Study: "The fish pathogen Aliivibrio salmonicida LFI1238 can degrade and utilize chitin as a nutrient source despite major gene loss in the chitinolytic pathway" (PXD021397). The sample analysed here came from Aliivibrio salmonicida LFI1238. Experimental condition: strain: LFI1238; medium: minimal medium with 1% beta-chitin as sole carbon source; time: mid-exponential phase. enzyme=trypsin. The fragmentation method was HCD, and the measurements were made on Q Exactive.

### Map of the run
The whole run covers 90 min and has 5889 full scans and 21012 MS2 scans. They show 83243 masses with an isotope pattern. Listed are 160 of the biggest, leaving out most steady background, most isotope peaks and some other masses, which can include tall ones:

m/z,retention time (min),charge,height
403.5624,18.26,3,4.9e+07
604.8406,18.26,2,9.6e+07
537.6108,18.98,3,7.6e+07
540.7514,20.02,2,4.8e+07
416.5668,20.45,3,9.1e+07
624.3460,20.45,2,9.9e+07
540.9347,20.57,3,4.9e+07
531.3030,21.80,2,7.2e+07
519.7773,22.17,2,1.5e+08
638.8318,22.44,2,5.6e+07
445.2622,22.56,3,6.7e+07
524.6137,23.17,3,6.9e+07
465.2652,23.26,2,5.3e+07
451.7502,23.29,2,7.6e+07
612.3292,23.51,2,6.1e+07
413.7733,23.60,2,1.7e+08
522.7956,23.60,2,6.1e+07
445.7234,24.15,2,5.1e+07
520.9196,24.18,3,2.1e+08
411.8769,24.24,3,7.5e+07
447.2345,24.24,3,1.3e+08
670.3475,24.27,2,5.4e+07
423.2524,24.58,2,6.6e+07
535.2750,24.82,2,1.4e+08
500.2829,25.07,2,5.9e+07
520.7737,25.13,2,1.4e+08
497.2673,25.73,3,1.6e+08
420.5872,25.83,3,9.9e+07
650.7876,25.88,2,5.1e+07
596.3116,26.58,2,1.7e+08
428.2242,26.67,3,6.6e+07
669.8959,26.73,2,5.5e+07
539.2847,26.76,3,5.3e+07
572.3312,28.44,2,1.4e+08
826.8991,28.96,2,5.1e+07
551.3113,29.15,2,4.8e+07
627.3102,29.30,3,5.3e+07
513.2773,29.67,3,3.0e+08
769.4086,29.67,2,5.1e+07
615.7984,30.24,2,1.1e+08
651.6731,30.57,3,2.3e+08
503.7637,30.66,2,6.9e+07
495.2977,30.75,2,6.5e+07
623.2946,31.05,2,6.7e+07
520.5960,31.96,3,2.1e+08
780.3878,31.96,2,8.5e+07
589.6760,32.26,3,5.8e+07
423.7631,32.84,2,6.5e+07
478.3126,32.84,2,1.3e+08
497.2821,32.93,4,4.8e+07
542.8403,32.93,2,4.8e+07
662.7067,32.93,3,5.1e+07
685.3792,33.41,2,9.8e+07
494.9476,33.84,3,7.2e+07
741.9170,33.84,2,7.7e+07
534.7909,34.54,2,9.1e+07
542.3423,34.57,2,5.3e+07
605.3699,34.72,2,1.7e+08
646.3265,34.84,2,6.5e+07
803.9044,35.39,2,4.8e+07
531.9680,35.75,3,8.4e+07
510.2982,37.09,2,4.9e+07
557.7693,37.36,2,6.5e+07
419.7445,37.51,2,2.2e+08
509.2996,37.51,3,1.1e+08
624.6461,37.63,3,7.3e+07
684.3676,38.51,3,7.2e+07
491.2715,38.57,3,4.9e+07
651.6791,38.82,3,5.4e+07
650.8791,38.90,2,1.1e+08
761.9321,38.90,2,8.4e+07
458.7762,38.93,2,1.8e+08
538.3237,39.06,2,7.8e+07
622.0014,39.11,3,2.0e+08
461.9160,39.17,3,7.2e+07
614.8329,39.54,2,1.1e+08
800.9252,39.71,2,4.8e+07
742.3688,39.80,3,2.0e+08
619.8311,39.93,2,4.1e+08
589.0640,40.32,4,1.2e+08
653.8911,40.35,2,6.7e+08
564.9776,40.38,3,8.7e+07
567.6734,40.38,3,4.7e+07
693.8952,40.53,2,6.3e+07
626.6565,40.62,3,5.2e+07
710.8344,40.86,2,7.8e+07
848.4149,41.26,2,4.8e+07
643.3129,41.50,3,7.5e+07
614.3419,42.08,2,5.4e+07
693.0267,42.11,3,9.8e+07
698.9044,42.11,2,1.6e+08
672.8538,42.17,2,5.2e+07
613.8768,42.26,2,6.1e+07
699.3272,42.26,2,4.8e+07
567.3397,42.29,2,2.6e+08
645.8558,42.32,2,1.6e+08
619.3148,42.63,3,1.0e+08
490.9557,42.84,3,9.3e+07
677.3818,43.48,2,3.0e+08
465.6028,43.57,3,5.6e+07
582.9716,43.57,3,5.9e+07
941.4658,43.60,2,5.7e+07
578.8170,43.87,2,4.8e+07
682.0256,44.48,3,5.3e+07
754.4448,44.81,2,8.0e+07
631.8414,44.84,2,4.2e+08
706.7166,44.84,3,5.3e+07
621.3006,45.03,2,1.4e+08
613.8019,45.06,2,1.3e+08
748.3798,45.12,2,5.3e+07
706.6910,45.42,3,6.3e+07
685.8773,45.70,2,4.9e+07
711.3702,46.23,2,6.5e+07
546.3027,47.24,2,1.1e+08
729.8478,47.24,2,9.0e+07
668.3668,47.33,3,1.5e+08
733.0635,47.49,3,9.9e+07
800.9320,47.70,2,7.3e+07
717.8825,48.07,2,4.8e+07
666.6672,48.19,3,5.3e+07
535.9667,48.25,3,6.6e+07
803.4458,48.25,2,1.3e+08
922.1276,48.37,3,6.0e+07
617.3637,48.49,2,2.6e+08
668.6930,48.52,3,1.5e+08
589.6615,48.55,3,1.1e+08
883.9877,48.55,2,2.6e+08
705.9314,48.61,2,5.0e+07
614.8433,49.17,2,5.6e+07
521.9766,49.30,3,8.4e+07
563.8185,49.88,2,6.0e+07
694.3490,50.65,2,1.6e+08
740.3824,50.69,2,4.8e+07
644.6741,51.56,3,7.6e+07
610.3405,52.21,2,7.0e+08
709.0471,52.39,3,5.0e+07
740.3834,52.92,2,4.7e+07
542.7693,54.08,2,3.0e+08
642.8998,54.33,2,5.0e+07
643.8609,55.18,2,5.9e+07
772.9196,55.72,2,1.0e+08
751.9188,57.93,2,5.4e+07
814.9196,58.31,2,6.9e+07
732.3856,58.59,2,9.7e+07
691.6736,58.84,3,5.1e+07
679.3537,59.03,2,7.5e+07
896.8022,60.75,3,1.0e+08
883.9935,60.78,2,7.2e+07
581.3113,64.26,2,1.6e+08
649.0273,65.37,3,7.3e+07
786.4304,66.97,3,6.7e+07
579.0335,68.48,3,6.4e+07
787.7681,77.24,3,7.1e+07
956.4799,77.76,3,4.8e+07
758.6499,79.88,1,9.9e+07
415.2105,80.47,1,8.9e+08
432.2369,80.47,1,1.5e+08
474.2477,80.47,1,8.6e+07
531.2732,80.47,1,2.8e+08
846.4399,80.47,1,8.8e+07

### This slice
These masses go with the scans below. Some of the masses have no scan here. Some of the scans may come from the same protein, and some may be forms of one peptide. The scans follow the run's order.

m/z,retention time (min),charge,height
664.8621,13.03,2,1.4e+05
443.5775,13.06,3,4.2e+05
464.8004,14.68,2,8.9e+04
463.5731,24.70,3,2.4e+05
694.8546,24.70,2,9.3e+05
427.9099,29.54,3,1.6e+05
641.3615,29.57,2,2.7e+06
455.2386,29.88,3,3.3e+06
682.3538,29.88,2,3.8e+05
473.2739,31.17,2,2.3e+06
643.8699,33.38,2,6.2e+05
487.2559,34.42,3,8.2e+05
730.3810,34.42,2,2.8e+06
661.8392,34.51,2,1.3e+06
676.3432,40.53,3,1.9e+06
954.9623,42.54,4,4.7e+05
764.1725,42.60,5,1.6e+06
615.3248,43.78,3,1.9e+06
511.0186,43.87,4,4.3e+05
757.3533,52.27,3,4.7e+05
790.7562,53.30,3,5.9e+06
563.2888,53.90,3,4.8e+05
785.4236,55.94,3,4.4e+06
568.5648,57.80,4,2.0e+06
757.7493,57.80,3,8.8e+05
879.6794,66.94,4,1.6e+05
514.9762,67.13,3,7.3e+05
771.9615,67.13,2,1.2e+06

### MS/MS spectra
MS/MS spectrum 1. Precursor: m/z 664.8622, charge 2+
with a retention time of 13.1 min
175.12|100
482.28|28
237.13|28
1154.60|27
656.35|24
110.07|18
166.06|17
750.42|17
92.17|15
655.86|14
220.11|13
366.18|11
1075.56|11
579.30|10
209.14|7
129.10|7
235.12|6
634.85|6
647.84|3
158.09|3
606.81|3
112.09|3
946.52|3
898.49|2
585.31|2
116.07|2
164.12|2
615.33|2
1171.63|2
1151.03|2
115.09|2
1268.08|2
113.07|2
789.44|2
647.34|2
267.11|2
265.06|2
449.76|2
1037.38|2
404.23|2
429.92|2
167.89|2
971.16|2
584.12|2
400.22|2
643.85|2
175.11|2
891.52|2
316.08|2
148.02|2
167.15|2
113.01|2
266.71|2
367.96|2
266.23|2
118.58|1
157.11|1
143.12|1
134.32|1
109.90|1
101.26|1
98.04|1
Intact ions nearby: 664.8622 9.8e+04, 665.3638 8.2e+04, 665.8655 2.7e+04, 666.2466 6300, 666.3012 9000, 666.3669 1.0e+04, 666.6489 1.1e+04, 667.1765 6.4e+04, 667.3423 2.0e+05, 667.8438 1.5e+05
Leading candidate: VHEGRPHILDR
How sure: highly likely
Other candidates: -
Source protein: Carbamoyl phosphate synthase large chain (carB, B6END0)
Matched peaks: 110.07 [Imm-H] | 112.09 [Imm-R-NH3] | 157.11 [y1-H2O] | 158.09 [y1-NH3] | 175.12 [y1] | 209.14 [a2] | 235.12 [int(PH)] | 237.13 [b2] | 267.11 [int(HE)] | 366.18 [b3] | 482.28 [y8^2+] | 579.30 [b5] | 606.81 [y10-NH3^2+] | 615.33 [y10^2+] | 655.86 [precursor-H2O^2+] | 656.35 [precursor-NH3^2+] | 750.42 [y6] | 946.52 [y8-NH3] | 1075.56 [y9-NH3] | 1154.60 [b10]

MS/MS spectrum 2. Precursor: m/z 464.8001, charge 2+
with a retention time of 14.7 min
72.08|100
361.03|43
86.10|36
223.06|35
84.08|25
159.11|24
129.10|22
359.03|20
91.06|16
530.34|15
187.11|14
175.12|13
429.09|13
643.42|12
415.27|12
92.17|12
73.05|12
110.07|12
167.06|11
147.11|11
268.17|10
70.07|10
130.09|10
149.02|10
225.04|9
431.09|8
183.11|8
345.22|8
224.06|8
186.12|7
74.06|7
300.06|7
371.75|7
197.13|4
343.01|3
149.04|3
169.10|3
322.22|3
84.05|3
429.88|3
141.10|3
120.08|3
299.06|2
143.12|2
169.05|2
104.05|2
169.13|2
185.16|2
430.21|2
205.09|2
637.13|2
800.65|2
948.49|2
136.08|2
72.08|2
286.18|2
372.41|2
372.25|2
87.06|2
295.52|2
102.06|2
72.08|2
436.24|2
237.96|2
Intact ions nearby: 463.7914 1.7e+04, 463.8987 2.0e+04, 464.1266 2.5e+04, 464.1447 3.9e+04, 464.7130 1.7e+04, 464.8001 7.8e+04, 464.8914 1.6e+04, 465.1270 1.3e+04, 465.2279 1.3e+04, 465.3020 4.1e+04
Leading candidate: unidentified

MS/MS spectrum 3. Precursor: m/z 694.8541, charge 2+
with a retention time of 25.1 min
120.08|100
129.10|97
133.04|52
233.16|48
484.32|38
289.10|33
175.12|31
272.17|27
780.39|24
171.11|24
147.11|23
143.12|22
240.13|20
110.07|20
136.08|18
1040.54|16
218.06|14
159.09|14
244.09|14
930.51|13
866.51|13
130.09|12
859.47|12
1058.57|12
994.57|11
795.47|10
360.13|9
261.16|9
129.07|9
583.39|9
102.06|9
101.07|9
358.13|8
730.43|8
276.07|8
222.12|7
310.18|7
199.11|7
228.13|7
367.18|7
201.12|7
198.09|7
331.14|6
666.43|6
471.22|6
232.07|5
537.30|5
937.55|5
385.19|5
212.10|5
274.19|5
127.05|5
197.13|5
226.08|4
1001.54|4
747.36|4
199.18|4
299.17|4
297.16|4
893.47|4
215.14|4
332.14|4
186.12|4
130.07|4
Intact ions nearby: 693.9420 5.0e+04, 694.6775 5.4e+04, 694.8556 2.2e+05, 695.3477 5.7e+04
Leading candidate: VAC[Carbamidomethyl]GAAEM[Oxidation]VPLVR
How sure: almost certain
Other candidates: -
Source protein: 23S rRNA (guanosine-2'-O-)-methyltransferase RlmB (rlmB, B6EMP7)
Matched peaks: 102.06 [Imm-E] | 133.04 [Imm-C(cam)] | 143.12 [a2] | 171.11 [b2] | 175.12 [y1] | 274.19 [y2] | 289.10 [int(AC[Carbamidomethyl]G)] | 331.14 [b3] | 360.13 [int(AC[Carbamidomethyl]GA)] | 484.32 [y4] | 583.39 [y5] | 666.43 [y6-CH4SO] | 730.43 [y6] | 795.47 [y7-CH4SO] | 859.47 [y7] | 866.51 [y8-CH4SO] | 930.51 [y8] | 937.55 [y9-CH4SO] | 994.57 [y10-CH4SO] | 1001.54 [y9] | 1058.57 [y10]

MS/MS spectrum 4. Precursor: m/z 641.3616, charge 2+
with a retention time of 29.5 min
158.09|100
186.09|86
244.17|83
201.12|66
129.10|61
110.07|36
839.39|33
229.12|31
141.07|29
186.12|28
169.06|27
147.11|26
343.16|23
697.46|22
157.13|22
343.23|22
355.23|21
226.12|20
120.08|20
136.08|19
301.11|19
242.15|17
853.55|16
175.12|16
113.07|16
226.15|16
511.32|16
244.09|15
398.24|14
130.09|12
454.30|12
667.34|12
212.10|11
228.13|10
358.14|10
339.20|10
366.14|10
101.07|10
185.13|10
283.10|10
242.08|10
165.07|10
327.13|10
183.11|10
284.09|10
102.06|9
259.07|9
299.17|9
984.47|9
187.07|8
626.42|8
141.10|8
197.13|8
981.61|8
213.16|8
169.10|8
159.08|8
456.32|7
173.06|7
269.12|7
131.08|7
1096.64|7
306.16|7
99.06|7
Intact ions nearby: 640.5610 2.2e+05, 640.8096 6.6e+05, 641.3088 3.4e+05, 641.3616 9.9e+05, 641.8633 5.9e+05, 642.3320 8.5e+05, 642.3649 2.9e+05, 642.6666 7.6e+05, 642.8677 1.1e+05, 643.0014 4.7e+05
Leading candidate: NADGAGVAAVIVPK
How sure: almost certain
Other candidates: -
Source protein: 23S rRNA (guanosine-2'-O-)-methyltransferase RlmB (rlmB, B6EMP7)
Matched peaks: 129.10 [y1-H2O] | 130.09 [y1-NH3] | 147.11 [y1] | 158.09 [a2] | 169.06 [b2-NH3] | 186.09 [b2] | 226.15 [y2-H2O] | 228.13 [int(AGV)] | 242.15 [int(VAA)] | 244.09 [int(ADG)] | 244.17 [y2] | 283.10 [b3-H2O] | 284.09 [b3-NH3] | 299.17 [int(AGVA)] | 301.11 [b3] | 343.23 [y3] | 355.23 [int(AAVI)] | 358.14 [b4] | 456.32 [y4] | 626.42 [y6] | 697.46 [y7] | 853.55 [y9] | 981.61 [y11] | 1096.64 [y12]

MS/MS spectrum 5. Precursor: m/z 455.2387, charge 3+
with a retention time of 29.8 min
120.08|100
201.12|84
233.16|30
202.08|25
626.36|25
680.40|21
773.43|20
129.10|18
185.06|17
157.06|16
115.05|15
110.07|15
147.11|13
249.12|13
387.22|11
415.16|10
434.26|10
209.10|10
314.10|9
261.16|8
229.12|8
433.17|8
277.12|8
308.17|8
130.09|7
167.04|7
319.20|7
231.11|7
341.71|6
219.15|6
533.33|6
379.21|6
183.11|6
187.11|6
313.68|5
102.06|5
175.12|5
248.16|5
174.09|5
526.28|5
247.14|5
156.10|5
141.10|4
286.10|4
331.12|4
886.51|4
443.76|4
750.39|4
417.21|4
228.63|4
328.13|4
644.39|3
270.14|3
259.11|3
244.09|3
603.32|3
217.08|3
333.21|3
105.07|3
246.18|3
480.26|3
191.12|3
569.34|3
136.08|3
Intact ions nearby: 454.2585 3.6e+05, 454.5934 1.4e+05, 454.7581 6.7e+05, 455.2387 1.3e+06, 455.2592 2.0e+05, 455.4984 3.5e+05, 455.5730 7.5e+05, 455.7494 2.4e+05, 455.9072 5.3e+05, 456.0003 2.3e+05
Leading candidate: SNEFLFGIHATK
How sure: almost certain
Other candidates: -
Source protein: 23S rRNA (guanosine-2'-O-)-methyltransferase RlmB (rlmB, B6EMP7)
Matched peaks: 102.06 [Imm-E] | 110.07 [Imm-H] | 120.08 [Imm-F] | 129.10 [y1-H2O] | 130.09 [y1-NH3] | 147.11 [y1] | 174.09 [a2] | 185.06 [b2-NH3] | 202.08 [b2] | 209.10 [int(HA)] | 228.63 [y4^2+] | 233.16 [int(FL-CO)] | 244.09 [int(NE)] | 248.16 [y2] | 249.12 [int(EF-CO)] | 259.11 [int(EF-H2O)] | 261.16 [int(FL)] | 277.12 [int(EF)] | 308.17 [int(GIH)] | 313.68 [y6^2+] | 314.10 [b3-NH3] | 319.20 [y3] | 331.12 [b3] | 379.21 [int(GIHA)] | 387.22 [y7^2+] | 443.76 [y8^2+] | 569.34 [y5] | 626.36 [y6] | 773.43 [y7] | 886.51 [y8]

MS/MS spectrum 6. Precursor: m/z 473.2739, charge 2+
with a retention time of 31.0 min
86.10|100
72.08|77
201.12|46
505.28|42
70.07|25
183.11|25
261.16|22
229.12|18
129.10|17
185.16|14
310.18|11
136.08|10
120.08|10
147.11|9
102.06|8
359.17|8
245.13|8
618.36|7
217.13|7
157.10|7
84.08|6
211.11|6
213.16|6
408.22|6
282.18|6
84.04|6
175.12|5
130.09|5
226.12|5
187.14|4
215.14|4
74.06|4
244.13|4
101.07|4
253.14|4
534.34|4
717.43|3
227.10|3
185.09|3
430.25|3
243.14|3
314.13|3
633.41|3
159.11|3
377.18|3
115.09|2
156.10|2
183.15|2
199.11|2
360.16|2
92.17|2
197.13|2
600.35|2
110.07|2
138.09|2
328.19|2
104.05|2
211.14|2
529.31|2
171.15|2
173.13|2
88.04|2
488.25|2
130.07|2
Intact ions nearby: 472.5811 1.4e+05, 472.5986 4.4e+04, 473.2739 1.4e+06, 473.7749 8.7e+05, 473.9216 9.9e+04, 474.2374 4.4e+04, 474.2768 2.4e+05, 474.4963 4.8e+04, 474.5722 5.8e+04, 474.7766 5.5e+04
Leading candidate: EVVLPFNK
How sure: almost certain
Other candidates: -
Source protein: Carbamoyl phosphate synthase large chain (carB, B6END0)
Matched peaks: 70.07 [Imm-P] | 72.08 [Imm-V] | 84.04 [Imm-E-H2O] | 84.08 [Imm-K-NH3] | 86.10 [Imm-L/I] | 102.06 [a1] | 120.08 [Imm-F] | 129.10 [y1-H2O] | 130.09 [y1-NH3] | 147.11 [y1] | 183.15 [int(LP-CO)] | 185.16 [int(VL-CO)] | 201.12 [a2] | 211.11 [b2-H2O] | 211.14 [int(LP)] | 213.16 [int(VL)] | 217.13 [int(PF-CO)] | 229.12 [b2] | 243.14 [y2-H2O] | 244.13 [y2-NH3] | 245.13 [int(PF)] | 253.14 [y4^2+] | 261.16 [y2] | 310.18 [b3-H2O] | 328.19 [b3] | 359.17 [int(PFN)] | 408.22 [y3] | 488.25 [y4-NH3] | 505.28 [y4] | 618.36 [y5] | 717.43 [y6]

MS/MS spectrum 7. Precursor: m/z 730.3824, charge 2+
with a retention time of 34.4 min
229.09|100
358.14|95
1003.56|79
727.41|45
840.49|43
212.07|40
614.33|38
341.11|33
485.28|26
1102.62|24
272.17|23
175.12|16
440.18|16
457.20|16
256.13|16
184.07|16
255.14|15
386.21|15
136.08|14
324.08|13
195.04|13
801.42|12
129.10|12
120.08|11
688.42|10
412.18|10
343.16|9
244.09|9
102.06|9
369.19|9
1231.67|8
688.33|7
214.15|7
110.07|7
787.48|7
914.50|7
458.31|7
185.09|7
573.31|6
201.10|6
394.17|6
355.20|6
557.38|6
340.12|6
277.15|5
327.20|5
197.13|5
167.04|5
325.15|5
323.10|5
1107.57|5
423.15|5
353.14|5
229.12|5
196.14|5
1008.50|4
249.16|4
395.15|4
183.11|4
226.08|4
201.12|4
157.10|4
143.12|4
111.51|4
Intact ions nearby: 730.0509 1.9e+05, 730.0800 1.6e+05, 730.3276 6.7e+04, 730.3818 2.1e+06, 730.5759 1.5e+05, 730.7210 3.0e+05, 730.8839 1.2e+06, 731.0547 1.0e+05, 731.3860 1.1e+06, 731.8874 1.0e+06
Leading candidate: NNEVYLIEVNPR
How sure: almost certain
Other candidates: -
Source protein: Carbamoyl phosphate synthase large chain (carB, B6END0)
Matched peaks: 102.06 [Imm-E] | 136.08 [Imm-Y] | 175.12 [y1] | 201.10 [a2] | 201.12 [int(EV-CO)] | 212.07 [b2-NH3] | 226.08 [int(NE-H2O)] | 229.09 [b2] | 229.12 [int(EV)] | 244.09 [int(NE)] | 249.16 [int(YL-CO)] | 255.14 [y2-NH3] | 272.17 [y2] | 277.15 [int(YL)] | 325.15 [int(NEV-H2O)] | 340.12 [b3-H2O] | 341.11 [b3-NH3] | 343.16 [int(NEV)] | 358.14 [b3] | 369.19 [y3-NH3] | 386.21 [y3] | 440.18 [b4-NH3] | 457.20 [b4] | 485.28 [y4] | 614.33 [y5] | 727.41 [y6] | 840.49 [y7] | 1003.56 [y8] | 1102.62 [y9] | 1231.67 [y10]

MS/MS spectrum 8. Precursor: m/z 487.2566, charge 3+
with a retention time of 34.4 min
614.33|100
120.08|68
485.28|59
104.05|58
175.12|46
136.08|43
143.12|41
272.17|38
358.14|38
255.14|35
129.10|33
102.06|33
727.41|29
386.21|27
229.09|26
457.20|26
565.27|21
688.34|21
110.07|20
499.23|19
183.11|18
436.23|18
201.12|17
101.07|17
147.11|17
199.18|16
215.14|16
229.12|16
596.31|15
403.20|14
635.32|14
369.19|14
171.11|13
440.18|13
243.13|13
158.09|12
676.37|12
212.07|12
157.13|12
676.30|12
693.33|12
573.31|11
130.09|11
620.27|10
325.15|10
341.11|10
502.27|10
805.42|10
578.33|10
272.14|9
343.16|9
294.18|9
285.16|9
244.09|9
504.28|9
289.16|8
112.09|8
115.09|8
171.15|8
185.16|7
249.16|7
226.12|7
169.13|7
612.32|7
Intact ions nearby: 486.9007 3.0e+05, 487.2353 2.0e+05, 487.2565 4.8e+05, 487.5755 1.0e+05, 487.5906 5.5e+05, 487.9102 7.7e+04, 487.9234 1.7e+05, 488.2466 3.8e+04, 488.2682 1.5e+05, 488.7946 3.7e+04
Same neutral mass as scan 7, at another charge and at about the same time. Shared peaks include that scan's b3, b4, y1, y2, y3, y4, y5 and y6.
Leading candidate: NNEVYLIEVNPR
How sure: almost certain
Other candidates: -
Source protein: Carbamoyl phosphate synthase large chain (carB, B6END0)
Matched peaks: 102.06 [Imm-E] | 112.09 [Imm-R-NH3] | 136.08 [Imm-Y] | 158.09 [y1-NH3] | 175.12 [y1] | 201.12 [int(EV-CO)] | 212.07 [b2-NH3] | 215.14 [int(IE-CO)] | 229.09 [b2] | 229.12 [int(EV)] | 243.13 [int(IE)] | 244.09 [int(NE)] | 255.14 [y2-NH3] | 272.17 [y2] | 325.15 [int(NEV-H2O)] | 341.11 [b3-NH3] | 343.16 [int(NEV)] | 358.14 [b3] | 369.19 [y3-NH3] | 386.21 [y3] | 440.18 [b4-NH3] | 457.20 [b4] | 485.28 [y4] | 596.31 [y5-H2O] | 614.33 [y5] | 620.27 [b5] | 727.41 [y6]
Further peaks fit a co-eluting peptide: KLDFMMQEFNR, 3+, precursor 486.90. Ions: 289.16 [y2] | 436.23 [y3] | 504.28 [b4] | 565.27 [y4] | 635.32 [b5] | 693.33 [y5]

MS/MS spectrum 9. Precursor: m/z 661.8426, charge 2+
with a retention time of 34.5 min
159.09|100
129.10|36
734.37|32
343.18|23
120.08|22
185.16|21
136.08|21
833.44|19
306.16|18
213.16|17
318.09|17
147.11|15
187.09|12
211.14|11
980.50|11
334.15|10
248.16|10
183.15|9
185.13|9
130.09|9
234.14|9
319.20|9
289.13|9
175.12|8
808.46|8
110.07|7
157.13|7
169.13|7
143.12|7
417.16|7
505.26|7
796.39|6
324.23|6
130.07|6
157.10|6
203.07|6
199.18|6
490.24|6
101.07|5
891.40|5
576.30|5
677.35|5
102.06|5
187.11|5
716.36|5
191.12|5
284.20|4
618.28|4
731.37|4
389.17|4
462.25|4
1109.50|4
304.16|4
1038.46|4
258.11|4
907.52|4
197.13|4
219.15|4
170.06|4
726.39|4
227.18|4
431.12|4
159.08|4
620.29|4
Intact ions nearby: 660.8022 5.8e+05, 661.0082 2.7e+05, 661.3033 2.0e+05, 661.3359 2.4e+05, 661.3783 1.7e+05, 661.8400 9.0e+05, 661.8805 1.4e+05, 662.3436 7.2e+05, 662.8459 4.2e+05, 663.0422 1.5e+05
Leading candidate: GVWFVGTAGEATK
How sure: almost certain
Other candidates: -
Source protein: 23S rRNA (guanosine-2'-O-)-methyltransferase RlmB (rlmB, B6EMP7)
Matched peaks: 102.06 [Imm-E] | 120.08 [Imm-F] | 129.10 [a2] | 130.09 [y1-NH3] | 147.11 [y1] | 157.10 [b2] | 159.08 [int(GT)] | 159.09 [Imm-W] | 248.16 [y2] | 258.11 [int(AGE)] | 304.16 [int(FVG)] | 306.16 [int(WF-CO)] | 319.20 [y3] | 334.15 [int(WF)] | 343.18 [b3] | 462.25 [a4] | 490.24 [b4] | 505.26 [y5] | 576.30 [y6] | 677.35 [y7] | 716.36 [y8-H2O] | 734.37 [y8] | 833.44 [y9] | 980.50 [y10]

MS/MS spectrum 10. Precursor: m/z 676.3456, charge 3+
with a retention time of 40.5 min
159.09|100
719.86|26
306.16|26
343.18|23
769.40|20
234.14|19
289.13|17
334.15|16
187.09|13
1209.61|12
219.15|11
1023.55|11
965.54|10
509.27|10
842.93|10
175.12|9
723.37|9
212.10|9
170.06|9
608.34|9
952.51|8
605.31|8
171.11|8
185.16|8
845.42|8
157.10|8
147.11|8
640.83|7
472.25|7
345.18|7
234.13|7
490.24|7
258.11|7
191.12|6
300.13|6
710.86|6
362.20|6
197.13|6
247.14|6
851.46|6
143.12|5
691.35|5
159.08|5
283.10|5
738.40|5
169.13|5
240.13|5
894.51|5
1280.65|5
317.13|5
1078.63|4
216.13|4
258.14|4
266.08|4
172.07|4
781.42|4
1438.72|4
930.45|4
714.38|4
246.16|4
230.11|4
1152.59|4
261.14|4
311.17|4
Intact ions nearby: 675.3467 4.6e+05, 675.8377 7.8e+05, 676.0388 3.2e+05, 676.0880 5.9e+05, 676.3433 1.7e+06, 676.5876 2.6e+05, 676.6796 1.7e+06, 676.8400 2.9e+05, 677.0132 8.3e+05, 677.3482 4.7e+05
Relative to scan 9, the neutral mass is about 704.34 Da heavier. Shared peaks include scan 9's b2, b3, b4 and y1. Moved by the same mass: that scan's y2 to 952.51 (y8 here), y3 to 1023.55 (y9 here), y5 to 1209.61 (y11 here), y6 to 1280.65 (y12 here), y8 to 1438.72 (y14 here).
Leading candidate: GVWFVGTAGEATKDVFQSK
How sure: almost certain
Other candidates: -
Source protein: 23S rRNA (guanosine-2'-O-)-methyltransferase RlmB (rlmB, B6EMP7)
Matched peaks: 147.11 [y1] | 157.10 [b2] | 159.08 [int(GT)] | 159.09 [Imm-W] | 212.10 [int(GTA-H2O)] | 216.13 [y2-H2O] | 219.15 [int(FV-CO)] | 230.11 [int(GTA)] | 234.14 [y2] | 240.13 [int(VGT-H2O)] | 247.14 [int(FV)] | 258.11 [int(AGE)] | 258.14 [int(VGT)] | 306.16 [int(WF-CO)] | 334.15 [int(WF)] | 343.18 [b3] | 345.18 [y3-NH3] | 362.20 [y3] | 490.24 [b4] | 509.27 [y4] | 605.31 [y11^2+] | 608.34 [y5] | 640.83 [y12^2+] | 691.35 [y13^2+] | 710.86 [y14-H2O^2+] | 719.86 [y14^2+] | 723.37 [y6] | 769.40 [y15^2+] | 842.93 [y16^2+] | 851.46 [y7] | 952.51 [y8] | 1023.55 [y9] | 1152.59 [y10] | 1209.61 [y11] | 1280.65 [y12] | 1438.72 [y14]

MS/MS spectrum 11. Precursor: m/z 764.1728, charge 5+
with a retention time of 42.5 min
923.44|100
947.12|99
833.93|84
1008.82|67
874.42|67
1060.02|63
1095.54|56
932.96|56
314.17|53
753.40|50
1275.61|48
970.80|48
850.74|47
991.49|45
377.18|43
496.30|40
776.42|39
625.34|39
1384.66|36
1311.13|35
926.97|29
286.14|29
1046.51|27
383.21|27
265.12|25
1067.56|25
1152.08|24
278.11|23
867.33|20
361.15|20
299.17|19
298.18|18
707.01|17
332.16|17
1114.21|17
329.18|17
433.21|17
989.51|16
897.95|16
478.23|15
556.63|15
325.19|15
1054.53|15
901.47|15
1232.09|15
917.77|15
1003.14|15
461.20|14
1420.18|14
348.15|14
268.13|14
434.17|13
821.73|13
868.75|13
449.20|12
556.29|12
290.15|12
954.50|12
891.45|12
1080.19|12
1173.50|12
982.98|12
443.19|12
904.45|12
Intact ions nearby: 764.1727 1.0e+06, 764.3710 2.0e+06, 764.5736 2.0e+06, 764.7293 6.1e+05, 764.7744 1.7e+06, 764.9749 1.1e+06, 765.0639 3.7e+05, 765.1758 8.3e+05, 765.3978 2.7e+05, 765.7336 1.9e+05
Leading candidate: VNYTTTLNAAFASC[Carbamidomethyl]LAHEADDRNTINSLQELHAR
How sure: almost certain
Other candidates: -
Source protein: Carbamoyl phosphate synthase large chain (carB, B6END0)
Matched peaks: 265.12 [int(YT)] | 278.11 [int(NY)] | 290.15 [int(AAF)] | 299.17 [int(LNA)] | 329.18 [int(TLN)] | 361.15 [int(SC[Carbamidomethyl]L)] | 377.18 [b3] | 383.21 [y3] | 461.20 [b4-NH3] | 478.23 [b4] | 496.30 [y4] | 556.29 [y14^3+] | 556.63 [y14^3+ isotope] | 625.34 [y5] | 707.01 [y18^3+] | 753.40 [y6] | 776.42 [y13^2+] | 821.73 [y21^3+] | 833.93 [y14^2+] | 850.74 [y22^3+] | 874.42 [y23^3+] | 891.45 [y15^2+] | 923.44 [y24^3+] | 926.97 [y16^2+] | 947.12 [y25^3+] | 970.80 [y26^3+] | 991.49 [y17^2+] | 1008.82 [y27^3+] | 1046.51 [y28^3+] | 1060.02 [y18^2+] | 1067.56 [y9] | 1080.19 [y29^3+] | 1095.54 [y19^2+] | 1152.08 [y20^2+] | 1232.09 [y21^2+] | 1275.61 [y22^2+] | 1311.13 [y23^2+] | 1384.66 [y24^2+] | 1420.18 [y25^2+]

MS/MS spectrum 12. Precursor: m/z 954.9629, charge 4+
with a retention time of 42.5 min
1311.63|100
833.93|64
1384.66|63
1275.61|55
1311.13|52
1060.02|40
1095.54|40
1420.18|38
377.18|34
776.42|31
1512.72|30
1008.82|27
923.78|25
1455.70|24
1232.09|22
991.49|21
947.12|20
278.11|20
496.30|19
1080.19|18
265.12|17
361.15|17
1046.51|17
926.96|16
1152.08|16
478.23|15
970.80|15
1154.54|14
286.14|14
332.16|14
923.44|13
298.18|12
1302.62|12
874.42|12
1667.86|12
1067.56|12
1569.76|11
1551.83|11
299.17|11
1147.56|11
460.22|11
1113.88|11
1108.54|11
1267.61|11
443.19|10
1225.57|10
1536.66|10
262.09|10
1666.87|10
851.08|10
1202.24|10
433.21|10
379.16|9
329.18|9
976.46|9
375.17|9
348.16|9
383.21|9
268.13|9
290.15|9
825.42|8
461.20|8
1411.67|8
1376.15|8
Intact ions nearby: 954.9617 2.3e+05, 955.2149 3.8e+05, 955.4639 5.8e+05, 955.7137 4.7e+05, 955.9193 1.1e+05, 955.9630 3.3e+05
Same neutral mass as scan 11, in a different charge state and at about the same time. Shared peaks include scan 11's y24^2+, y24^3+, y25^2+, y25^3+, y26^3+, y27^3+, y28^3+ and y29^3+.
Leading candidate: VNYTTTLNAAFASC[Carbamidomethyl]LAHEADDRNTINSLQELHAR
How sure: almost certain
Other candidates: -
Source protein: Carbamoyl phosphate synthase large chain (carB, B6END0)
Matched peaks: 265.12 [int(YT)] | 278.11 [int(NY)] | 290.15 [int(AAF)] | 299.17 [int(LNA)] | 329.18 [int(TLN)] | 361.15 [int(NYT-H2O)] | 377.18 [b3] | 379.16 [int(NYT)] | 383.21 [y3] | 460.22 [b4-H2O] | 461.20 [b4-NH3] | 478.23 [b4] | 496.30 [y4] | 776.42 [y13^2+] | 825.42 [y14-NH3^2+] | 833.93 [y14^2+] | 874.42 [y23^3+] | 923.44 [y24^3+] | 923.78 [y24^3+ isotope] | 926.96 [y16^2+] | 947.12 [y25^3+] | 970.80 [y26^3+] | 991.49 [y17^2+] | 1008.82 [y27^3+] | 1046.51 [y28^3+] | 1060.02 [y18^2+] | 1067.56 [y9] | 1080.19 [y29^3+] | 1095.54 [y19^2+] | 1113.88 [y30^3+] | 1147.56 [y31^3+] | 1152.08 [y20^2+] | 1232.09 [y21^2+] | 1275.61 [y22^2+] | 1302.62 [y23-NH3^2+] | 1311.13 [y23^2+] | 1311.63 [y23^2+ isotope] | 1376.15 [y24-NH3^2+] | 1384.66 [y24^2+] | 1411.67 [y25-NH3^2+] | 1420.18 [y25^2+] | 1455.70 [y26^2+] | 1512.72 [y27^2+] | 1551.83 [y13] | 1666.87 [y14] | 1667.86 [y14 isotope]

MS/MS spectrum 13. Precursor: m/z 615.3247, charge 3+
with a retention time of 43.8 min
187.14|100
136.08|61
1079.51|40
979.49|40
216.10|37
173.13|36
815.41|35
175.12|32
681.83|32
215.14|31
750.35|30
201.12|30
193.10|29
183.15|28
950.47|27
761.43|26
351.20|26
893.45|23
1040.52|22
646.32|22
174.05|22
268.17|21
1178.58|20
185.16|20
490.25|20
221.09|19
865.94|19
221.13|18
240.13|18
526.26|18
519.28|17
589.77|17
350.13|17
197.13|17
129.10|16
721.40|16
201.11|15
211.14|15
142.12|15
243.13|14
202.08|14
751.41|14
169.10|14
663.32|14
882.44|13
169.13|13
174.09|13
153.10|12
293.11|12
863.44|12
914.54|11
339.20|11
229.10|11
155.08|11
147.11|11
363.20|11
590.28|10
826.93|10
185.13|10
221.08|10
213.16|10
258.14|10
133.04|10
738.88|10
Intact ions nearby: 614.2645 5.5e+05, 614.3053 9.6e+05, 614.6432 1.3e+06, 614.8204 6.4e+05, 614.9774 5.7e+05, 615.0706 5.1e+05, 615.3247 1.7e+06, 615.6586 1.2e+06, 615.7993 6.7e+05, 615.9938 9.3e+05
Leading candidate: LTGPLAIVMGAEGDGMRR
How sure: highly likely
Other candidates: -
Source protein: 23S rRNA (guanosine-2'-O-)-methyltransferase RlmB (rlmB, B6EMP7)
Matched peaks: 175.12 [y1] | 187.14 [a2] | 197.13 [b2-H2O] | 215.14 [b2] | 268.17 [int(GPL)] | 339.20 [int(GPLA)] | 351.20 [b4-H2O] | 519.28 [y4] | 589.77 [y11^2+] | 646.32 [y12^2+] | 681.83 [y13^2+] | 815.41 [y16^2+] | 865.94 [y17^2+]
Further peaks fit a co-eluting peptide: LSGYELVESLSHYSTR, 3+, precursor 614.31. Ions: 201.12 [b2] | 258.14 [b3] | 363.20 [y3] | 526.26 [y4] | 663.32 [y5] | 750.35 [y6] | 863.44 [y7] | 950.47 [y8] | 1079.51 [y9] | 1178.58 [y10]

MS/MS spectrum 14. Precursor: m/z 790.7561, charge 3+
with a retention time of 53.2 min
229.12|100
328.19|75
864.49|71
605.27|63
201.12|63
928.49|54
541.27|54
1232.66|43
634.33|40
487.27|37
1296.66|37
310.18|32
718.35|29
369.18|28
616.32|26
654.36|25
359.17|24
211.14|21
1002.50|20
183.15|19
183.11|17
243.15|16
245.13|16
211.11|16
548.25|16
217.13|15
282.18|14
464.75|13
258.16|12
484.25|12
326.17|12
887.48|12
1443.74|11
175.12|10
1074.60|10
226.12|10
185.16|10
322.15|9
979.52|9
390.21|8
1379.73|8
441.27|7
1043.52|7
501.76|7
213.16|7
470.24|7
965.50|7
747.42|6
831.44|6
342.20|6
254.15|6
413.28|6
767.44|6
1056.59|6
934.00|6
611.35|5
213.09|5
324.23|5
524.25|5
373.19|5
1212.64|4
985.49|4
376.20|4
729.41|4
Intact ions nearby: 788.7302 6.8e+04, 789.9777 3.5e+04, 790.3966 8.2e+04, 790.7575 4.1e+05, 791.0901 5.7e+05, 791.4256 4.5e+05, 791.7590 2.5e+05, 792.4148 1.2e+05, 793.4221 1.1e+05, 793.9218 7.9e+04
Relative to scan 6, this peptide measures about 1424.71 Da heavier. The peaks in common include that scan's b2 and b3. Moved by the same mass, divided by the ion's charge: scan 6's y4^2+ to 965.50 (y17^2+ here).
Leading candidate: EVVLPFNKFPGVDPLLGPEM[Oxidation]R
How sure: almost certain
Other candidates: -
Source protein: Carbamoyl phosphate synthase large chain (carB, B6END0)
Matched peaks: 175.12 [y1] | 183.15 [int(LP-CO)] | 185.16 [int(VL-CO)] | 201.12 [a2] | 211.11 [b2-H2O] | 211.14 [int(LP)] | 213.09 [int(DP)] | 213.16 [int(VL)] | 217.13 [int(PF-CO)] | 229.12 [b2] | 243.15 [int(NK)] | 245.13 [int(PF)] | 254.15 [int(PGV)] | 258.16 [y2-CH4SO] | 310.18 [b3-H2O] | 322.15 [y2] | 324.23 [int(PLL)] | 326.17 [int(DPL)] | 328.19 [b3] | 359.17 [int(PFN)] | 369.18 [int(PGVD)] | 390.21 [int(FNK)] | 413.28 [a4] | 441.27 [b4] | 464.75 [y8^2+] | 484.25 [y4-CH4SO] | 487.27 [int(PFNK)] | 541.27 [y5-CH4SO] | 548.25 [y4] | 605.27 [y5] | 634.33 [int(PFNKF)] | 654.36 [y6-CH4SO] | 718.35 [y6] | 767.44 [y7-CH4SO] | 831.44 [y7] | 864.49 [y8-CH4SO] | 928.49 [y8] | 965.50 [y17^2+] | 979.52 [y9-CH4SO] | 1043.52 [y9] | 1056.59 [b9-H2O] | 1074.60 [b9] | 1232.66 [y12-CH4SO] | 1296.66 [y12] | 1379.73 [y13-CH4SO] | 1443.74 [y13]

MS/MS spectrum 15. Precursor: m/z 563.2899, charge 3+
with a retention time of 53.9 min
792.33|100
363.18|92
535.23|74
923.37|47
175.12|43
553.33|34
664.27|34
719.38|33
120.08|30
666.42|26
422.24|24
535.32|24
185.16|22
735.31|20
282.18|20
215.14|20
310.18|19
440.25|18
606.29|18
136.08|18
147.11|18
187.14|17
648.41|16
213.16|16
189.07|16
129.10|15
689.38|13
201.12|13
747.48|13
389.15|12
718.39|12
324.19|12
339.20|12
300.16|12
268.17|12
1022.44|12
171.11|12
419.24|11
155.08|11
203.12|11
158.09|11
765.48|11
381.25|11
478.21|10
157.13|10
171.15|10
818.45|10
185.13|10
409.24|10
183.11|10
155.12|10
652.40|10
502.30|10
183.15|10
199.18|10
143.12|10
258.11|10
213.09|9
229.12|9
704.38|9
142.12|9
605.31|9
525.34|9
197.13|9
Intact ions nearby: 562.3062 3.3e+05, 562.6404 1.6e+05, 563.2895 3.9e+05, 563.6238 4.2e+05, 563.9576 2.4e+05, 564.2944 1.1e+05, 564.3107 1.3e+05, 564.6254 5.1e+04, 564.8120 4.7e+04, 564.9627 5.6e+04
Compared with scan 13, this peptide measures about 156.10 Da lighter. The peaks in common include that scan's b2 and y1. Shifted by that mass: that scan's y4 to 363.18 (y3 here).
Leading candidate: LTGPLAIVMGAEGDGMR
How sure: almost certain
Other candidates: -
Source protein: 23S rRNA (guanosine-2'-O-)-methyltransferase RlmB (rlmB, B6EMP7)
Matched peaks: 155.08 [int(GP)] | 157.13 [int(LA-CO)] | 158.09 [y1-NH3] | 175.12 [y1] | 185.13 [int(LA)] | 185.16 [int(IV-CO)] | 187.14 [a2] | 189.07 [int(MG)] | 197.13 [b2-H2O] | 213.16 [int(IV)] | 215.14 [b2] | 258.11 [int(GAE)] | 268.17 [int(GPL)] | 282.18 [int(PLA)] | 339.20 [int(GPLA)] | 363.18 [y3] | 389.15 [int(MGAE)] | 478.21 [y4] | 525.34 [a6] | 535.23 [y5] | 535.32 [b6-H2O] | 553.33 [b6] | 648.41 [b7-H2O] | 664.27 [y6] | 666.42 [b7] | 735.31 [y7] | 747.48 [b8-H2O] | 765.48 [b8] | 792.33 [y8] | 923.37 [y9] | 1022.44 [y10]

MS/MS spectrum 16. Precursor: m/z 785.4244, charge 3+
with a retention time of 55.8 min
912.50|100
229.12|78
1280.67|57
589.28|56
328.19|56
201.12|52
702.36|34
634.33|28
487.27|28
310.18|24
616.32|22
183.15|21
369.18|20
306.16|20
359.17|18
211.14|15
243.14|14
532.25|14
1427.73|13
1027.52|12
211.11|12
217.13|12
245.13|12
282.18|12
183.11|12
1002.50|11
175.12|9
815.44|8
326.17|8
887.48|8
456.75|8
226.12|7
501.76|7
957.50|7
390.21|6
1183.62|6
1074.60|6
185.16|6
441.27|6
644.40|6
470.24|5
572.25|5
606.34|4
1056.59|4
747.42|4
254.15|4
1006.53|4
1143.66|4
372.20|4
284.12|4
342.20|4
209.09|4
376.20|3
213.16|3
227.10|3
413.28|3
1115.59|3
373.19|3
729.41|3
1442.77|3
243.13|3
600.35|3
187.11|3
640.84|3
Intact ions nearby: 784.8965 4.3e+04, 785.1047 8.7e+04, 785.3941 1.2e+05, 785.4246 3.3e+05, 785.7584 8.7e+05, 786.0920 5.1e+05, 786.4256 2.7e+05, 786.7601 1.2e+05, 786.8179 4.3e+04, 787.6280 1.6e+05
Compared with scan 14, this peptide measures about 16.00 Da lighter. Shared peaks include scan 14's b2, b3, b4, b9 and y1. Moved by the same mass: that scan's y2 to 306.16, y4 to 532.25, y5 to 589.28, y6 to 702.36, y7 to 815.44.
Leading candidate: EVVLPFNKFPGVDPLLGPEMR
How sure: almost certain
Other candidates: -
Source protein: Carbamoyl phosphate synthase large chain (carB, B6END0)
Matched peaks: 175.12 [y1] | 183.15 [int(LP-CO)] | 185.16 [int(VL-CO)] | 201.12 [a2] | 209.09 [int(PE-H2O)] | 211.11 [b2-H2O] | 211.14 [int(LP)] | 213.16 [int(VL)] | 217.13 [int(PF-CO)] | 227.10 [int(PE)] | 229.12 [b2] | 243.14 [int(NK)] | 245.13 [int(PF)] | 254.15 [int(PGV)] | 284.12 [int(GPE)] | 306.16 [y2] | 310.18 [b3-H2O] | 326.17 [int(DPL)] | 328.19 [b3] | 359.17 [int(PFN)] | 369.18 [int(PGVD)] | 390.21 [int(FNK)] | 413.28 [a4] | 441.27 [b4] | 456.75 [y8^2+] | 487.27 [int(PFNK)] | 532.25 [y4] | 572.25 [y5-NH3] | 589.28 [y5] | 634.33 [int(PFNKF)] | 640.84 [y12^2+] | 702.36 [y6] | 815.44 [y7] | 912.50 [y8] | 957.50 [y17^2+] | 1027.52 [y9] | 1056.59 [b9-H2O] | 1074.60 [b9] | 1183.62 [y11] | 1280.67 [y12] | 1427.73 [y13] | 1442.77 [b13]

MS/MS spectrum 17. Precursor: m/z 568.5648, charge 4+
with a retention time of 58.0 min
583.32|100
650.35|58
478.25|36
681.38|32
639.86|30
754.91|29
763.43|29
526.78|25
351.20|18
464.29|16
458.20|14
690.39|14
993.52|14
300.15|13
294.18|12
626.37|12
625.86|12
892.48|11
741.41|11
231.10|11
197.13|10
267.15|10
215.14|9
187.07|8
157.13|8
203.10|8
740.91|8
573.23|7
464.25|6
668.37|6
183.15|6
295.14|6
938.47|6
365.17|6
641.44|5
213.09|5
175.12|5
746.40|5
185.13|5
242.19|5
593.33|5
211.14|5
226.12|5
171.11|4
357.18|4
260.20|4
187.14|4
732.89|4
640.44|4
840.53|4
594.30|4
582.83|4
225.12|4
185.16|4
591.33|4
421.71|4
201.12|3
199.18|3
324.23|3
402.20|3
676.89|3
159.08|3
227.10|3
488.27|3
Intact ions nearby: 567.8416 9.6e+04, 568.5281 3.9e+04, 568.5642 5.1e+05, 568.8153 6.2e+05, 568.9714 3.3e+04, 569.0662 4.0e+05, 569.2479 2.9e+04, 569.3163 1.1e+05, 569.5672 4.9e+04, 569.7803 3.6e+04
Leading candidate: GREDDRLLPIITELGELGFK
How sure: almost certain
Other candidates: -
Source protein: 23S rRNA (guanosine-2'-O-)-methyltransferase RlmB (rlmB, B6EMP7)
Matched peaks: 159.08 [int(GE-CO)] | 171.11 [int(LG)] | 183.15 [int(LP-CO)] | 187.07 [int(GE)] | 187.14 [int(IT-CO)] | 197.13 [int(IT-H2O)] | 203.10 [int(TE-CO)] | 211.14 [int(LP)] | 213.09 [int(TE-H2O)] | 215.14 [int(IT)] | 231.10 [int(TE)] | 294.18 [y2] | 300.15 [int(ELG)] | 324.23 [int(LLP)] | 351.20 [y3] | 357.18 [int(GELG)] | 365.17 [b6^2+] | 421.71 [b7^2+] | 458.20 [b4] | 464.29 [y4] | 478.25 [b8^2+] | 526.78 [b9^2+] | 573.23 [b5] | 583.32 [b10^2+] | 593.33 [y5] | 639.86 [b11^2+] | 650.35 [y6] | 681.38 [b12-H2O^2+] | 690.39 [b12^2+] | 746.40 [y7-NH3] | 754.91 [b13^2+] | 763.43 [y7] | 892.48 [y8] | 938.47 [b8-NH3] | 993.52 [y9]

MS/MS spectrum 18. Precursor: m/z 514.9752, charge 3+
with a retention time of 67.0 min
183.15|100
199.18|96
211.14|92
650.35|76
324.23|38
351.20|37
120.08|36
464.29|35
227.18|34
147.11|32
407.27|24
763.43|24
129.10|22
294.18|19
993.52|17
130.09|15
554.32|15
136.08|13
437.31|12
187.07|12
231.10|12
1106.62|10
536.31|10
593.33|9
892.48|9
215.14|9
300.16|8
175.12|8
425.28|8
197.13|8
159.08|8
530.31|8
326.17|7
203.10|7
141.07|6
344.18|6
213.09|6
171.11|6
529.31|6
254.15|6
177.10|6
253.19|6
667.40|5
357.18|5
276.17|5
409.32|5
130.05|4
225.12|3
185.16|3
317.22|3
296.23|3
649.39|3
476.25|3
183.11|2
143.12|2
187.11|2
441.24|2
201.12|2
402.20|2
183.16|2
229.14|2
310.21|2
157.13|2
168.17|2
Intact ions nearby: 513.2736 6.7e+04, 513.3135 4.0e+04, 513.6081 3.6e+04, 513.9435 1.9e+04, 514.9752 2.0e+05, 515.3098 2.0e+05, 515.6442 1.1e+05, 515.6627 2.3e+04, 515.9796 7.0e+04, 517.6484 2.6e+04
Relative to scan 17, the neutral mass is about 728.33 Da lighter. The peaks in common include scan 17's y2, y3, y4, y5, y6, y7, y8 and y9.
Leading candidate: LLPIITELGELGFK
How sure: almost certain
Other candidates: -
Source protein: 23S rRNA (guanosine-2'-O-)-methyltransferase RlmB (rlmB, B6EMP7)
Matched peaks: 120.08 [Imm-F] | 129.10 [y1-H2O] | 130.09 [y1-NH3] | 143.12 [int(LG-CO)] | 147.11 [y1] | 159.08 [int(GE-CO)] | 171.11 [int(LG)] | 183.15 [int(LP-CO)] | 187.07 [int(GE)] | 197.13 [int(IT-H2O)] | 199.18 [a2] | 203.10 [int(TE-CO)] | 211.14 [int(LP)] | 213.09 [int(TE-H2O)] | 215.14 [int(IT)] | 227.18 [b2] | 231.10 [int(TE)] | 276.17 [y2-H2O] | 294.18 [y2] | 296.23 [a3] | 300.16 [int(ELG)] | 324.23 [b3] | 326.17 [int(ITE-H2O)] | 344.18 [int(ITE)] | 351.20 [y3] | 357.18 [int(GELG)] | 409.32 [a4] | 425.28 [int(PIIT)] | 437.31 [b4] | 464.29 [y4] | 554.32 [int(PIITE)] | 593.33 [y5] | 650.35 [y6] | 667.40 [int(PIITEL)] | 763.43 [y7] | 892.48 [y8] | 993.52 [y9] | 1106.62 [y10]

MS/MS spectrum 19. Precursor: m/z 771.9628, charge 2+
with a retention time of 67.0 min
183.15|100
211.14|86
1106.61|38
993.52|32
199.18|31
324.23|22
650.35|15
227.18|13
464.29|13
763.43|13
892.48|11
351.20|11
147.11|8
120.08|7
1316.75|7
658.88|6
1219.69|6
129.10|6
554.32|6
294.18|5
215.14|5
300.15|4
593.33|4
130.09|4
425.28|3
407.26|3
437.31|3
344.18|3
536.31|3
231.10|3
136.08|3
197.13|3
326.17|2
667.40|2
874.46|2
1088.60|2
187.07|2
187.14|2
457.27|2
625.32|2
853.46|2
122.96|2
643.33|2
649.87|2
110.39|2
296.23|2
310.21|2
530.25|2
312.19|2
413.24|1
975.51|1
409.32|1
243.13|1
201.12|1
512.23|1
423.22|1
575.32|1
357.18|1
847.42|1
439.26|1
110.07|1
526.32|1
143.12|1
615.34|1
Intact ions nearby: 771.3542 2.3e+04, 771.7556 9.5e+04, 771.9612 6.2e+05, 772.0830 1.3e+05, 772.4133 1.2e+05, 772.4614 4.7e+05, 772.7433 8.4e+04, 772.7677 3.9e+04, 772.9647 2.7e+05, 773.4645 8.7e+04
The same neutral mass as scan 18, at another charge and at about the same time. The peaks in common include scan 18's y3, y4, y5, y6, y7, y8, y9 and y10.
Leading candidate: LLPIITELGELGFK
How sure: almost certain
Other candidates: -
Source protein: 23S rRNA (guanosine-2'-O-)-methyltransferase RlmB (rlmB, B6EMP7)
Matched peaks: 120.08 [Imm-F] | 129.10 [y1-H2O] | 130.09 [y1-NH3] | 147.11 [y1] | 183.15 [int(LP-CO)] | 187.07 [int(GE)] | 187.14 [int(IT-CO)] | 197.13 [int(IT-H2O)] | 199.18 [a2] | 211.14 [int(LP)] | 215.14 [int(IT)] | 227.18 [b2] | 231.10 [int(TE)] | 243.13 [int(EL)] | 294.18 [y2] | 296.23 [a3] | 300.15 [int(ELG)] | 324.23 [b3] | 326.17 [int(ITE-H2O)] | 344.18 [int(ITE)] | 351.20 [y3] | 357.18 [int(GELG)] | 409.32 [a4] | 413.24 [int(LGEL)] | 425.28 [int(PIIT)] | 437.31 [b4] | 457.27 [int(IITE)] | 464.29 [y4] | 554.32 [int(PIITE)] | 575.32 [y5-H2O] | 593.33 [y5] | 649.87 [y12-H2O^2+] | 650.35 [y6] | 658.88 [y12^2+] | 667.40 [int(PIITEL)] | 763.43 [y7] | 874.46 [y8-H2O] | 892.48 [y8] | 975.51 [y9-H2O] | 993.52 [y9] | 1088.60 [y10-H2O] | 1106.61 [y10] | 1219.69 [y11] | 1316.75 [y12]

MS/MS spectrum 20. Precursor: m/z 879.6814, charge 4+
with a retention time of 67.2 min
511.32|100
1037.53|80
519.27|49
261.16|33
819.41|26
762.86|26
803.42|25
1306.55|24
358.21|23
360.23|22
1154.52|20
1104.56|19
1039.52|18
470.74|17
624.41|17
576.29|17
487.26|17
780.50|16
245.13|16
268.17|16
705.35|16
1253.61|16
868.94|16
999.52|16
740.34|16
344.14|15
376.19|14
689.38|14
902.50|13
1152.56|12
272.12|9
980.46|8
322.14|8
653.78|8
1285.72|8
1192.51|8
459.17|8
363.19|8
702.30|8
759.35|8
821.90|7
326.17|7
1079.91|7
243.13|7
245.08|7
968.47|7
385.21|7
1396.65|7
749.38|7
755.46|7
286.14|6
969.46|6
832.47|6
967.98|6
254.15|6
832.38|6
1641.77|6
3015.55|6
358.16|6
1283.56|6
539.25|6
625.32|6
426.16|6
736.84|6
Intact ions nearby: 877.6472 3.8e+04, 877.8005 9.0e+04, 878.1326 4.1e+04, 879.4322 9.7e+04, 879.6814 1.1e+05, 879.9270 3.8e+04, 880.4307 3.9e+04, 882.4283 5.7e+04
Leading candidate: DLDDIM[Oxidation]DKTENPLFLVLDGVTDPHNLGAC[Carbamidomethyl]LR at M+3
How sure: almost certain
Other candidates: -
Source protein: 23S rRNA (guanosine-2'-O-)-methyltransferase RlmB (rlmB, B6EMP7)
Matched peaks: 261.16 [int(LF)] | 272.12 [int(DGV)] | 286.14 [int(LDG)] | 344.14 [b3] | 358.21 [int(PLF)] | 360.23 [int(FLV)] | 385.21 [int(VLDG)] | 459.17 [b4] | 470.74 [y8^2+] | 519.27 [y4] | 576.29 [y5] | 653.78 [b11^2+] | 689.38 [y6] | 702.30 [b12^2+] | 705.35 [y13^2+] | 762.86 [y14^2+] | 803.42 [y7] | 819.41 [y15^2+] | 832.38 [b14^2+] | 868.94 [y16^2+] | 1037.53 [y9] | 1152.56 [y10] | 1192.51 [b10] | 1253.61 [y11] | 1306.55 [b11]

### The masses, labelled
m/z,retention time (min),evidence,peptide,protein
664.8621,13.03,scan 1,VHEGRPHILDR,carB
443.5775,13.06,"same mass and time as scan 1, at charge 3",VHEGRPHILDR,carB
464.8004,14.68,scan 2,unknown,-
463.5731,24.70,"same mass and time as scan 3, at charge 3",VAC[Carbamidomethyl]GAAEM[Oxidation]VPLVR,rlmB
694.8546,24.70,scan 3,VAC[Carbamidomethyl]GAAEM[Oxidation]VPLVR,rlmB
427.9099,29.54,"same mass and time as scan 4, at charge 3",NADGAGVAAVIVPK,rlmB
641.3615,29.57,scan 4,NADGAGVAAVIVPK,rlmB
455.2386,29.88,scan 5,SNEFLFGIHATK,rlmB
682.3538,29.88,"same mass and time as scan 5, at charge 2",SNEFLFGIHATK,rlmB
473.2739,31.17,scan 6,EVVLPFNK,carB
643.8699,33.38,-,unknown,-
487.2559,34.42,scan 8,NNEVYLIEVNPR,carB
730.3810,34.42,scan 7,NNEVYLIEVNPR,carB
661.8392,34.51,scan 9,GVWFVGTAGEATK,rlmB
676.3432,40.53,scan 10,GVWFVGTAGEATKDVFQSK,rlmB
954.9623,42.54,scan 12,VNYTTTLNAAFASC[Carbamidomethyl]LAHEADDRNTINSLQELHAR,carB
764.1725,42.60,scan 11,VNYTTTLNAAFASC[Carbamidomethyl]LAHEADDRNTINSLQELHAR,carB
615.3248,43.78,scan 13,LTGPLAIVMGAEGDGMRR,rlmB
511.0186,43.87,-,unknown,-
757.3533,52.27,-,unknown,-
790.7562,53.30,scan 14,EVVLPFNKFPGVDPLLGPEM[Oxidation]R,carB
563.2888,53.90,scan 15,LTGPLAIVMGAEGDGMR,rlmB
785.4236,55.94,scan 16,EVVLPFNKFPGVDPLLGPEMR,carB
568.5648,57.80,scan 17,GREDDRLLPIITELGELGFK,rlmB
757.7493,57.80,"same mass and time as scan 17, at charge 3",GREDDRLLPIITELGELGFK,rlmB
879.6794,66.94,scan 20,DLDDIM[Oxidation]DKTENPLFLVLDGVTDPHNLGAC[Carbamidomethyl]LR at M+3,rlmB
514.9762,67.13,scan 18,LLPIITELGELGFK,rlmB
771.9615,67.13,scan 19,LLPIITELGELGFK,rlmB

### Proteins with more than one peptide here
- Scans 1, 6, 7, 8, 11, 12, 14 and 16: 5 peptides of Carbamoyl phosphate synthase large chain (carB, B6END0). These scans cover residues 833-844, 891-911, 993-1003 and 1037-1070 of its 1076 residues.
- Scans 3, 4, 5, 9, 10, 13, 15, 17, 18, 19 and 20: 10 peptides of 23S rRNA (guanosine-2'-O-)-methyltransferase RlmB (rlmB, B6EMP7). These scans cover residues 2-13, 31-50, 85-129, 142-154 and 169-205 of its 247 residues.